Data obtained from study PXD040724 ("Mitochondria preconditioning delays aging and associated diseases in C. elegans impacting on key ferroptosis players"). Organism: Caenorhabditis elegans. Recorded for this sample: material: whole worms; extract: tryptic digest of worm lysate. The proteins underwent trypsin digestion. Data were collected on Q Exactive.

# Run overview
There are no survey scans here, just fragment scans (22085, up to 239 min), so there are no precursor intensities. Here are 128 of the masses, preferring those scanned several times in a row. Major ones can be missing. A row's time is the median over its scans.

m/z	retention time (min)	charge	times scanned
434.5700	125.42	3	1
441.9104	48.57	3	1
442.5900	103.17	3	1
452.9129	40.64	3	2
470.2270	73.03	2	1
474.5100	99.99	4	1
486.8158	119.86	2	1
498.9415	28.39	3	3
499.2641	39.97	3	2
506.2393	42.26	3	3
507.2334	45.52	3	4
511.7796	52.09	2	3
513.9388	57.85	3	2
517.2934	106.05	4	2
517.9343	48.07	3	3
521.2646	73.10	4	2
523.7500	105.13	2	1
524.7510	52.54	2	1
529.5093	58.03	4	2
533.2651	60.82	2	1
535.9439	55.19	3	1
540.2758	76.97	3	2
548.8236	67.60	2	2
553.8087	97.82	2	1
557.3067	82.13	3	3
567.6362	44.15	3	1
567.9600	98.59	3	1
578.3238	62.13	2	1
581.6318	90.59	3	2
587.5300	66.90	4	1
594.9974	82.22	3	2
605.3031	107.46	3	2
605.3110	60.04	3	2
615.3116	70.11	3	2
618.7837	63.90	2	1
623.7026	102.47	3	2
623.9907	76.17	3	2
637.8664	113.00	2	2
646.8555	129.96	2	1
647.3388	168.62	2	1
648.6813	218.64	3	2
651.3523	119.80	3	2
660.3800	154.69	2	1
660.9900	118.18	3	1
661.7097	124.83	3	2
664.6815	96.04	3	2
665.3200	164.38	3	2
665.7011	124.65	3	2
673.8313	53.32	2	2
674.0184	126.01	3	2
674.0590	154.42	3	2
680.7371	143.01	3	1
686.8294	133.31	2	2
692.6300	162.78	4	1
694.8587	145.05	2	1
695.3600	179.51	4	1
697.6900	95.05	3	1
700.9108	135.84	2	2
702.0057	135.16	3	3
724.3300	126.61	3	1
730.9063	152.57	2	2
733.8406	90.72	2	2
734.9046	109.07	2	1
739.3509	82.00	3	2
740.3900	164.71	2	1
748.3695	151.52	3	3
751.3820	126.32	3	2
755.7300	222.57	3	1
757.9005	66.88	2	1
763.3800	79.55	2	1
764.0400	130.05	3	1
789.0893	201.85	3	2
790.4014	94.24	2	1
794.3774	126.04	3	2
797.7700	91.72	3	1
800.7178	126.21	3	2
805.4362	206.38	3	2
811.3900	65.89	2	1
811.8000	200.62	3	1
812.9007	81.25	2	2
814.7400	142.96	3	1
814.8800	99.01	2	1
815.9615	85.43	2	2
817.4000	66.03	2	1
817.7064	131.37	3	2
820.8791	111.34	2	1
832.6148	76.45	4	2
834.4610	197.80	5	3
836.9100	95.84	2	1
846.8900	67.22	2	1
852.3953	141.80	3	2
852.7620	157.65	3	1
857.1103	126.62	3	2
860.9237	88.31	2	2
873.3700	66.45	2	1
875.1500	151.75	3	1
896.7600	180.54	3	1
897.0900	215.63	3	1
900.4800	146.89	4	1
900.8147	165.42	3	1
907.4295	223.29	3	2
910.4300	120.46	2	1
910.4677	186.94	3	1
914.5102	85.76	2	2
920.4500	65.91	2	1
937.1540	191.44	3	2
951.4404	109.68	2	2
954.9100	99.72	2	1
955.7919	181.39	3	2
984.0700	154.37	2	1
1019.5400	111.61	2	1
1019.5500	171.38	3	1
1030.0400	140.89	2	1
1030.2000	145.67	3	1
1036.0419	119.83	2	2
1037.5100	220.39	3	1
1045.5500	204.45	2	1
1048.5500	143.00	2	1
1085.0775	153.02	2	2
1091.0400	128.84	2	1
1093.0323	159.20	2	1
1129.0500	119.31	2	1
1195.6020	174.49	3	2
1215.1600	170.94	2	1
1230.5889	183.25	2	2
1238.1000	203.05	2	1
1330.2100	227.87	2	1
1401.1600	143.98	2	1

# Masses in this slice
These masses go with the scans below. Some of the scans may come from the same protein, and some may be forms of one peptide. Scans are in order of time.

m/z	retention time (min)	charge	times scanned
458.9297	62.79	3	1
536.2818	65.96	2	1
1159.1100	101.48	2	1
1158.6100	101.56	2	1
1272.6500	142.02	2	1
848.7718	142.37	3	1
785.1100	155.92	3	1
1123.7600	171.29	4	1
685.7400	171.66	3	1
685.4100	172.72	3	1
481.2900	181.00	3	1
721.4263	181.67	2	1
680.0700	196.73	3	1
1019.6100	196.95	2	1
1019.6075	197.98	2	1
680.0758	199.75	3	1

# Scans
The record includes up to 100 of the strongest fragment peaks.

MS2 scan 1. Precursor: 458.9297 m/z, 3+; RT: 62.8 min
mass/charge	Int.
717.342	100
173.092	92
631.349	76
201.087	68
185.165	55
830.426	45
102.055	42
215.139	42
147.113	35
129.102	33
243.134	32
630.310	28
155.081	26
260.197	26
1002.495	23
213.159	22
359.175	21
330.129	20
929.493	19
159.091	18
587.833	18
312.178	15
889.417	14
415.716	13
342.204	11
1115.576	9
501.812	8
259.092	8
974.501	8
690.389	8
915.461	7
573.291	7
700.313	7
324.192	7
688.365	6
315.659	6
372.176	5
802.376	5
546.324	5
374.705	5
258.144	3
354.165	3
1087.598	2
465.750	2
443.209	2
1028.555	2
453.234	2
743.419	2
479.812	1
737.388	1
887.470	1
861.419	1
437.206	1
Likeliest peptide: ISGDAARYPAILK, 95%
Source protein: V-type proton ATPase subunit E (vha-8, Q95X44)
Ion assignments:
| m/z | ion |
|---|---|
| 631.349 | y12++ |
| 147.113 | y1 |
| 129.102 | y1-H2O |
| 260.197 | y2 |
| 1002.495 | b10 |
| 587.833 | y11++ |
| 1115.576 | b11 |
| 501.812 | y9++ |
| 974.501 | a10 |
| 258.144 | b3 |

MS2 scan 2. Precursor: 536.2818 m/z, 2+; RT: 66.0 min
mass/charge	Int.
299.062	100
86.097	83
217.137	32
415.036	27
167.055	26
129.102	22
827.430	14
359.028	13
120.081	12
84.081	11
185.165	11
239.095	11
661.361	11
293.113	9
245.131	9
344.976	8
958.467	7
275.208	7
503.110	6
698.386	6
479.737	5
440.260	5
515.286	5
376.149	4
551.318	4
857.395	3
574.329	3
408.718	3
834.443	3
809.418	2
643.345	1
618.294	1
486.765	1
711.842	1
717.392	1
Likeliest peptide: IMEFFEKK, 99%
Source protein: V-type proton ATPase subunit E (vha-8, Q95X44)
Ion assignments:
| m/z | ion |
|---|---|
| 86.097 | imm(L/I) |
| 217.137 | a2 |
| 129.102 | y1-H2O |
| 827.430 | y6 |
| 120.081 | imm(F) |
| 84.081 | imm(K-NH3) |
| 245.131 | b2 |
| 958.467 | y7 |
| 275.208 | y2 |
| 698.386 | y5 |
| 479.737 | y7++ |
| 551.318 | y4 |
| 809.418 | y6-H2O |

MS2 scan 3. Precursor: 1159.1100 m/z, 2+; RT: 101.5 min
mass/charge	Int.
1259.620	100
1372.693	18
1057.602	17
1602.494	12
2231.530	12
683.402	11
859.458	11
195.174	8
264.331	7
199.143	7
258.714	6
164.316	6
Likeliest peptide: VVLDKQNFLPSESAGGVELSAR at M+1, 60%
Source protein: V-type proton ATPase subunit E (vha-8, Q95X44), if the peptide is right
Ion assignments:
| m/z | ion |
|---|---|
| 1259.620 | y13 |
| 1372.693 | y14 |
| 1057.602 | b9 |
| 683.402 | b6 |
| 859.458 | y9 |
| 199.143 | b2 |

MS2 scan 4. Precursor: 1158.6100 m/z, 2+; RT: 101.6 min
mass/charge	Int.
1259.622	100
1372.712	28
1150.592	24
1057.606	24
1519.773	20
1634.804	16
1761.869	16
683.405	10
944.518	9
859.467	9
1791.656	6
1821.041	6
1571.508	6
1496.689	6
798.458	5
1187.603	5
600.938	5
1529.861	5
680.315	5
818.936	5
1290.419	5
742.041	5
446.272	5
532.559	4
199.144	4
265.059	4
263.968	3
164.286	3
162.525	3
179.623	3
Likeliest peptide: VVLDKQNFLPSESAGGVELSAR, 90%
Source protein: V-type proton ATPase subunit E (vha-8, Q95X44)
Ion assignments:
| m/z | ion |
|---|---|
| 1259.622 | y13 |
| 1372.712 | y14 |
| 1057.606 | b9 |
| 1519.773 | y15 |
| 1761.869 | y17 |
| 683.405 | b6 |
| 944.518 | b8 |
| 859.467 | y9 |
| 446.272 | y4 |
| 199.144 | b2 |

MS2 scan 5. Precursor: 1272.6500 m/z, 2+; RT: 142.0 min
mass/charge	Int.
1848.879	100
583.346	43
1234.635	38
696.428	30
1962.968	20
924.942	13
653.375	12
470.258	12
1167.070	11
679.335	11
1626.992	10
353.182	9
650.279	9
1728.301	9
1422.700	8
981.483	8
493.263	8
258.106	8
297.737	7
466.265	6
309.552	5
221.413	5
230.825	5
Likeliest peptide: LVEQLLPEC[+57.0215]LDGLQKEWGSTTK, 90%
Source protein: V-type proton ATPase subunit E (vha-8, Q95X44)
Ion assignments:
| m/z | ion |
|---|---|
| 1848.879 | y16 |
| 583.346 | b5 |
| 1234.635 | y11 |
| 696.428 | b6 |
| 924.942 | y16++ |
| 470.258 | b4 |
| 679.335 | y6 |
| 981.483 | y17++ |
| 493.263 | y5 |
| 258.106 | internal EQ |

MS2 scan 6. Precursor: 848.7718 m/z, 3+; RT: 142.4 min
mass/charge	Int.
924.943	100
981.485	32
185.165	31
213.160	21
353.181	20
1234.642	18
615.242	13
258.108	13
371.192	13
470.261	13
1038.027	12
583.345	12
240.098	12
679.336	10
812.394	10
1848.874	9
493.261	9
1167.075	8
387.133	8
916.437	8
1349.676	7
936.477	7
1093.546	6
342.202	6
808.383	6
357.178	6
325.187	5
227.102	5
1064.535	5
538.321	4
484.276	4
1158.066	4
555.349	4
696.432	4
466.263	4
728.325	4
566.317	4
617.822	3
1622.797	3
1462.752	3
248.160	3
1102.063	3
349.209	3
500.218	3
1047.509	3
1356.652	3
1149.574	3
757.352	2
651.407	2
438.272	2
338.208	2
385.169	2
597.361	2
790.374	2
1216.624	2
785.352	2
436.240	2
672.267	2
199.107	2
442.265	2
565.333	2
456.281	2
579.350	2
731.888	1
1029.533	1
The same neutral mass as scan 5, in a different charge state and at about the same time. Recurring here: scan 5's b5, b6, y5, y6, y11, y16, y16++ and y17++.
Likeliest peptide: LVEQLLPEC[+57.0215]LDGLQKEWGSTTK, 99%
Source protein: V-type proton ATPase subunit E (vha-8, Q95X44)
Ion assignments:
| m/z | ion |
|---|---|
| 924.943 | y16++ |
| 981.485 | y17++ |
| 185.165 | a2 |
| 213.160 | b2 |
| 353.181 | internal EQL-H2O |
| 1234.642 | y11 |
| 615.242 | internal PEC[+57.0215]LD |
| 258.108 | internal EQ |
| 371.192 | internal EQL |
| 470.261 | b4 |
| 1038.027 | y18++ |
| 583.345 | b5 |
| 240.098 | internal EQ-H2O |
| 679.336 | y6 |
| 1848.874 | y16 |
| 493.261 | y5 |
| 387.133 | internal PEC[+57.0215] |
| 916.437 | y16-NH3++ |
| 1349.676 | y12 |
| 936.477 | y8 |
| 1093.546 | y19-NH3++ |
| 342.202 | b3 |
| 808.383 | y7 |
| 357.178 | internal VEQ |
| 227.102 | internal PE |
| 1064.535 | y9 |
| 484.276 | internal EQLL |
| 1158.066 | y20-NH3++ |
| 555.349 | a5 |
| 696.432 | b6 |
| 566.317 | b5-NH3 |
| 617.822 | y11++ |
| 1622.797 | y14 |
| 1462.752 | y13 |
| 248.160 | y2 |
| 1102.063 | y19++ |
| 349.209 | y3 |
| 500.218 | internal LPEC[+57.0215] |
| 1047.509 | y9-NH3 |
| 790.374 | y7-H2O |
| 1216.624 | y11-H2O |
| 436.240 | y4 |
| 672.267 | internal PEC[+57.0215]LDG |
| 199.107 | internal PE-CO |
| 442.265 | a4 |
| 565.333 | b5-H2O |

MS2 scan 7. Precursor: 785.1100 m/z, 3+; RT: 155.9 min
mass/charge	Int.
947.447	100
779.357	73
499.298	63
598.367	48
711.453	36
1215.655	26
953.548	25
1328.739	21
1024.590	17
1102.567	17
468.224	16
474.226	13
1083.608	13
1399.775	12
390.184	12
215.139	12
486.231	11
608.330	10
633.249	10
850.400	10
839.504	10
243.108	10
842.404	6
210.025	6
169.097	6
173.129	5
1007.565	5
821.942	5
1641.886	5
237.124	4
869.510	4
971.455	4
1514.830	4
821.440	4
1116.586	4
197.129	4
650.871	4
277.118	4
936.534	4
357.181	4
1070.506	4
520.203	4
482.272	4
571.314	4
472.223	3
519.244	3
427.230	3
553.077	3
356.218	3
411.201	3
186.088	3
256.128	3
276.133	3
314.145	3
Likeliest peptide: VSSTLESRLELIANQIVPQVR at M+1, 90%
Source protein: V-type proton ATPase subunit E (vha-8, Q95X44)
Ion assignments:
| m/z | ion |
|---|---|
| 499.298 | y4 |
| 598.367 | y5 |
| 711.453 | y6 |
| 1215.655 | b11 |
| 953.548 | y8 |
| 1328.739 | b12 |
| 1024.590 | y9 |
| 1102.567 | b10 |
| 1083.608 | y19++ |
| 1399.775 | b13 |
| 215.139 | internal TL |
| 608.330 | b11++ |
| 839.504 | y7 |
| 243.108 | internal NQ |
| 169.097 | b2-H2O |
| 1007.565 | y9-NH3 |
| 821.942 | b15++ isotope |
| 1641.886 | b15 |
| 821.440 | b15++ |
| 197.129 | internal VP |
| 936.534 | y8-NH3 |
| 357.181 | b4-H2O |
| 482.272 | y4-NH3 |
| 427.230 | internal IANQ |
| 356.218 | internal LEL |
| 186.088 | internal AN |
| 256.128 | b3-H2O |
| 314.145 | internal ANQ |

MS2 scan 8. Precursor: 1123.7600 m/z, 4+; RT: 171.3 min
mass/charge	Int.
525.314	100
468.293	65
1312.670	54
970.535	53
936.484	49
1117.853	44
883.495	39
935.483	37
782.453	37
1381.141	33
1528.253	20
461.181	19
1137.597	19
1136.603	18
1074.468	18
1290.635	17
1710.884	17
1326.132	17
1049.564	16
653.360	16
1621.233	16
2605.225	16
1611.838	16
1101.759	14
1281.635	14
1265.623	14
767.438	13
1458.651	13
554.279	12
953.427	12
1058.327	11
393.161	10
Likeliest peptide: unidentified

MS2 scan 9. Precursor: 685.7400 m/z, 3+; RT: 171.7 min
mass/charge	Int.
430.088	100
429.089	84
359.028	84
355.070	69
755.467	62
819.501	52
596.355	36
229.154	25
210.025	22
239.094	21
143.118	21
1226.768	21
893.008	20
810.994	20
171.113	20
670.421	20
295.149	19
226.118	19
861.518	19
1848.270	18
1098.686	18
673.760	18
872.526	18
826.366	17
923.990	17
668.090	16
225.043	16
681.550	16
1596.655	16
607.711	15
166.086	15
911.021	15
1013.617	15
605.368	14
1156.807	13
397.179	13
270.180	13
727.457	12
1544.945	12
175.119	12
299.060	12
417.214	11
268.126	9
Likeliest peptide: GLVM[+15.9949]QGLLQLLEKEVVLR at M+1, 99%
Source protein: V-type proton ATPase subunit E (vha-8, Q95X44)
Ion assignments:
| m/z | ion |
|---|---|
| 755.467 | y13++ |
| 819.501 | y14++ |
| 143.118 | a2 |
| 1226.768 | y10 |
| 893.008 | y15++ |
| 810.994 | y14-NH3++ |
| 171.113 | b2 |
| 670.421 | y11++ |
| 1098.686 | y9 |
| 872.526 | y7 |
| 605.368 | y10-NH3++ |
| 270.180 | b3 |
| 175.119 | y1 |
| 417.214 | b4 |

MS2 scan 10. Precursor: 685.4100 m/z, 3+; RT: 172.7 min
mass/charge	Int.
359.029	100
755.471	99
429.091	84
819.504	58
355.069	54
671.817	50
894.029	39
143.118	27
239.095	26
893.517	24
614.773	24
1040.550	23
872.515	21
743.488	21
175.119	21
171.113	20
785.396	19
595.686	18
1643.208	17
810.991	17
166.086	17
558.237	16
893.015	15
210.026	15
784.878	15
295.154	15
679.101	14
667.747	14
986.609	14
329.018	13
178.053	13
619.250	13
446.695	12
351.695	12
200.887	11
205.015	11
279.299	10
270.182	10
Likeliest peptide: GLVM[+15.9949]QGLLQLLEKEVVLR, 90%
Source protein: V-type proton ATPase subunit E (vha-8, Q95X44)
Ion assignments:
| m/z | ion |
|---|---|
| 755.471 | y13++ |
| 819.504 | y14++ |
| 143.118 | a2 |
| 893.517 | y15++ isotope |
| 872.515 | y7 |
| 743.488 | y6 |
| 175.119 | y1 |
| 171.113 | b2 |
| 595.686 | y15+++ |
| 810.991 | y14-NH3++ |
| 893.015 | y15++ |
| 270.182 | b3 |

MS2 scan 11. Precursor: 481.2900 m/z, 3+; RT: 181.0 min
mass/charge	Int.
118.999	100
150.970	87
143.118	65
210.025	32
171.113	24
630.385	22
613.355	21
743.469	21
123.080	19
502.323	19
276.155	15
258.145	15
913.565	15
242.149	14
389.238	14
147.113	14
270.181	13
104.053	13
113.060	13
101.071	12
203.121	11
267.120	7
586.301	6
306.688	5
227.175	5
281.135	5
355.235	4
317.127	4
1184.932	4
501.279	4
Likeliest peptide: GLVMQGLLQLLEK, 90%
Source protein: V-type proton ATPase subunit E (vha-8, Q95X44)
Ion assignments:
| m/z | ion |
|---|---|
| 143.118 | a2 |
| 171.113 | b2 |
| 630.385 | y5 |
| 613.355 | y5-NH3 |
| 743.469 | y6 |
| 502.323 | y4 |
| 276.155 | y2 |
| 258.145 | y2-H2O |
| 913.565 | y8 |
| 242.149 | internal LQ |
| 389.238 | y3 |
| 147.113 | y1 |
| 270.181 | b3 |
| 104.053 | imm(M) |
| 101.071 | imm(Q) |
| 586.301 | b6 |
| 306.688 | y5-H2O++ |
| 227.175 | internal LL |
| 355.235 | internal LLQ |
| 317.127 | internal MQG |

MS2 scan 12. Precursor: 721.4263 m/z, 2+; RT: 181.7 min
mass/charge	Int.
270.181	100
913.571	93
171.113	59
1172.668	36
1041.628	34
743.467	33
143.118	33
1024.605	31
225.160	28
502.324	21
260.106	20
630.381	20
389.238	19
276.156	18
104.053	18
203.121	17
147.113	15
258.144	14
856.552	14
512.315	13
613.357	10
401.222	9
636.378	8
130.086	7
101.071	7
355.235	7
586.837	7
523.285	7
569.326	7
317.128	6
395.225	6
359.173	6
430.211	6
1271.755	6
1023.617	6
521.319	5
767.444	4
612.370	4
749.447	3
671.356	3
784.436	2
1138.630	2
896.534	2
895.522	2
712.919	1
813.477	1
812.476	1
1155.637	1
Same neutral mass as scan 11, in a different charge state. The peaks in common include scan 11's b3, y1, y2, y3, y4, y5, y6 and y8.
Likeliest peptide: GLVMQGLLQLLEK, 99%
Source protein: V-type proton ATPase subunit E (vha-8, Q95X44)
Ion assignments:
| m/z | ion |
|---|---|
| 270.181 | b3 |
| 913.571 | y8 |
| 171.113 | b2 |
| 1172.668 | y10 |
| 1041.628 | y9 |
| 743.467 | y6 |
| 143.118 | a2 |
| 1024.605 | y9-NH3 |
| 502.324 | y4 |
| 260.106 | internal MQ |
| 630.381 | y5 |
| 389.238 | y3 |
| 276.156 | y2 |
| 104.053 | imm(M) |
| 147.113 | y1 |
| 258.144 | y2-H2O |
| 856.552 | y7 |
| 512.315 | y9-H2O++ |
| 613.357 | y5-NH3 |
| 401.222 | b4 |
| 636.378 | y11++ |
| 130.086 | y1-NH3 |
| 101.071 | imm(Q) |
| 355.235 | internal LLQ |
| 586.837 | y10++ |
| 317.128 | internal MQG |
| 359.173 | internal VMQ |
| 430.211 | internal MQGL |
| 1023.617 | y9-H2O |
| 521.319 | y9++ |
| 612.370 | y5-H2O |
| 712.919 | parent-NH3++ |
| 812.476 | b8 |
| 1155.637 | y10-NH3 |

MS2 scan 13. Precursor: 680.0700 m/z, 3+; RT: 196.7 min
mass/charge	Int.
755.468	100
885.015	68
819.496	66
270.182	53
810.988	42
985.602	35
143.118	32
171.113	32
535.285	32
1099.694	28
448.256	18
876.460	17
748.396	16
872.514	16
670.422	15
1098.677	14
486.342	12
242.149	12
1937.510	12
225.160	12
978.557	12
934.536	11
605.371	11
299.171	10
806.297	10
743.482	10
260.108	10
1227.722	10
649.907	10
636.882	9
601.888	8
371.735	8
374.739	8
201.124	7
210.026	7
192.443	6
Against scan 10, this peptide measures about 16.02 Da lighter. Recurring here: that scan's b2, b3, y6, y7, y13++ and y14++. Shifted by that mass, divided by the ion's charge: scan 10's y15++ to 885.015.
Likeliest peptide: GLVMQGLLQLLEKEVVLR, 90%
Source protein: V-type proton ATPase subunit E (vha-8, Q95X44)
Ion assignments:
| m/z | ion |
|---|---|
| 755.468 | y13++ |
| 885.015 | y15++ |
| 819.496 | y14++ |
| 270.182 | b3 |
| 810.988 | y14-NH3++ |
| 985.602 | y8 |
| 143.118 | a2 |
| 171.113 | b2 |
| 872.514 | y7 |
| 670.422 | y11++ |
| 1098.677 | y9 |
| 486.342 | y4 |
| 242.149 | internal LQ |
| 605.371 | y10-NH3++ |
| 299.171 | internal QGL |
| 743.482 | y6 |
| 260.108 | internal MQ |

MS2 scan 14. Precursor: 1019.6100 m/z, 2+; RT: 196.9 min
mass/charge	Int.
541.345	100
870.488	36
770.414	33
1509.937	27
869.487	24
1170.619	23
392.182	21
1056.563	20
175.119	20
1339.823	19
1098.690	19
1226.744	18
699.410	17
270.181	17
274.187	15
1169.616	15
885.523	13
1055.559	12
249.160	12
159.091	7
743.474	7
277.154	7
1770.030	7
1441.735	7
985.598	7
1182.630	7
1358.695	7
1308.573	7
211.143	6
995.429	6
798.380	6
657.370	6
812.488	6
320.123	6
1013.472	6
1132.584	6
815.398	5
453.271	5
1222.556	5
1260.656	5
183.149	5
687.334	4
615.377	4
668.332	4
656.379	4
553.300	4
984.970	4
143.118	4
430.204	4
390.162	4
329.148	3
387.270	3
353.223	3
Same neutral mass as scan 13, at another charge and at about the same time. The peaks in common include that scan's b3, y6, y8 and y9.
Likeliest peptide: GLVMQGLLQLLEKEVVLR, 99%
Source protein: V-type proton ATPase subunit E (vha-8, Q95X44)
Ion assignments:
| m/z | ion |
|---|---|
| 1509.937 | y13 |
| 175.119 | y1 |
| 1339.823 | y11 |
| 1098.690 | y9 |
| 1226.744 | y10 |
| 270.181 | b3 |
| 743.474 | y6 |
| 985.598 | y8 |
| 615.377 | y5 |
| 143.118 | a2 |
| 387.270 | y3 |

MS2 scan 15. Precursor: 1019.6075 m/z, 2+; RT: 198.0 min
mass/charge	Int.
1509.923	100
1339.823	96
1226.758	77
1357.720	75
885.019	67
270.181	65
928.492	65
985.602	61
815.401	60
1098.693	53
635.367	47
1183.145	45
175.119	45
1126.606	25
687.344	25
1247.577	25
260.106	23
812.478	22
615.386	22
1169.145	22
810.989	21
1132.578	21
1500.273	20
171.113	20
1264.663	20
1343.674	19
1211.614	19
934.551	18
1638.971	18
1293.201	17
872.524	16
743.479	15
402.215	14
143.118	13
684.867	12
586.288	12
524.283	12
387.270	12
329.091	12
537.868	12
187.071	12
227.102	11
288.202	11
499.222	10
Same precursor as scan 14. The peaks in common include scan 14's y3, y5, y6, y8, y9, y10, y11 and y13.
Likeliest peptide: GLVMQGLLQLLEKEVVLR, 99%
Source protein: V-type proton ATPase subunit E (vha-8, Q95X44)
Ion assignments:
| m/z | ion |
|---|---|
| 1509.923 | y13 |
| 1339.823 | y11 |
| 1226.758 | y10 |
| 885.019 | y15++ |
| 270.181 | b3 |
| 985.602 | y8 |
| 1098.693 | y9 |
| 175.119 | y1 |
| 260.106 | internal MQ |
| 812.478 | b8 |
| 615.386 | y5 |
| 810.989 | y14-NH3++ |
| 171.113 | b2 |
| 934.551 | y16++ |
| 872.524 | y7 |
| 743.479 | y6 |
| 143.118 | a2 |
| 387.270 | y3 |
| 288.202 | y2 |

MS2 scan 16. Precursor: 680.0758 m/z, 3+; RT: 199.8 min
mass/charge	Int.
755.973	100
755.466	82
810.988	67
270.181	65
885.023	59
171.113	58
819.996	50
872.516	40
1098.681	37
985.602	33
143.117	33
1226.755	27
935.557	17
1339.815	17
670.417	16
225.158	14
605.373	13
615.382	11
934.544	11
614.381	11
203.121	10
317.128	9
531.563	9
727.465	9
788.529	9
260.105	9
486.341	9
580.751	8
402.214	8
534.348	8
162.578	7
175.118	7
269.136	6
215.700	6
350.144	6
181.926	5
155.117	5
The same neutral mass as scan 14, in a different charge state, but 3 min later. Shared peaks include that scan's b3, y1, y5, y8, y9, y10 and y11.
Likeliest peptide: GLVMQGLLQLLEKEVVLR, 99%
Source protein: V-type proton ATPase subunit E (vha-8, Q95X44)
Ion assignments:
| m/z | ion |
|---|---|
| 755.973 | y13++ isotope |
| 755.466 | y13++ |
| 810.988 | y14-NH3++ |
| 270.181 | b3 |
| 885.023 | y15++ |
| 171.113 | b2 |
| 872.516 | y7 |
| 1098.681 | y9 |
| 985.602 | y8 |
| 143.117 | a2 |
| 1226.755 | y10 |
| 1339.815 | y11 |
| 670.417 | y11++ |
| 605.373 | y10-NH3++ |
| 615.382 | y5 |
| 934.544 | y16++ |
| 317.128 | internal MQG |
| 260.105 | internal MQ |
| 486.341 | y4 |
| 175.118 | y1 |

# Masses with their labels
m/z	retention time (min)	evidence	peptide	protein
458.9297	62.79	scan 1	ISGDAARYPAILK	vha-8
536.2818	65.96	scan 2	IMEFFEKK	vha-8
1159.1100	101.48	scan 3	VVLDKQNFLPSESAGGVELSAR at M+1 (uncertain)	vha-8, if the peptide is right
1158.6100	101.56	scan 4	VVLDKQNFLPSESAGGVELSAR	vha-8
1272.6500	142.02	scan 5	LVEQLLPEC[+57.0215]LDGLQKEWGSTTK	vha-8
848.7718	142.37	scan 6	LVEQLLPEC[+57.0215]LDGLQKEWGSTTK	vha-8
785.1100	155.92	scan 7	VSSTLESRLELIANQIVPQVR at M+1	vha-8
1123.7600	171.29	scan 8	not assigned	-
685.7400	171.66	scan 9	GLVM[+15.9949]QGLLQLLEKEVVLR at M+1	vha-8
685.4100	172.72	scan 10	GLVM[+15.9949]QGLLQLLEKEVVLR	vha-8
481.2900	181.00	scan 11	GLVMQGLLQLLEK	vha-8
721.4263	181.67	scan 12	GLVMQGLLQLLEK	vha-8
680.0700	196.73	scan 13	GLVMQGLLQLLEKEVVLR	vha-8
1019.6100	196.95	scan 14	GLVMQGLLQLLEKEVVLR	vha-8
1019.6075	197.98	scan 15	GLVMQGLLQLLEKEVVLR	vha-8
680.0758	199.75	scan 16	GLVMQGLLQLLEKEVVLR	vha-8

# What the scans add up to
- Scans 1, 2, 4, 5, 6, 7, 9, 10, 11, 12, 13, 14, 15 and 16: 7 peptides of V-type proton ATPase subunit E (vha-8, Q95X44). These scans cover residues 53-60, 105-135, 143-186 and 192-212 of its 226 residues. Scan 3 may belong here too.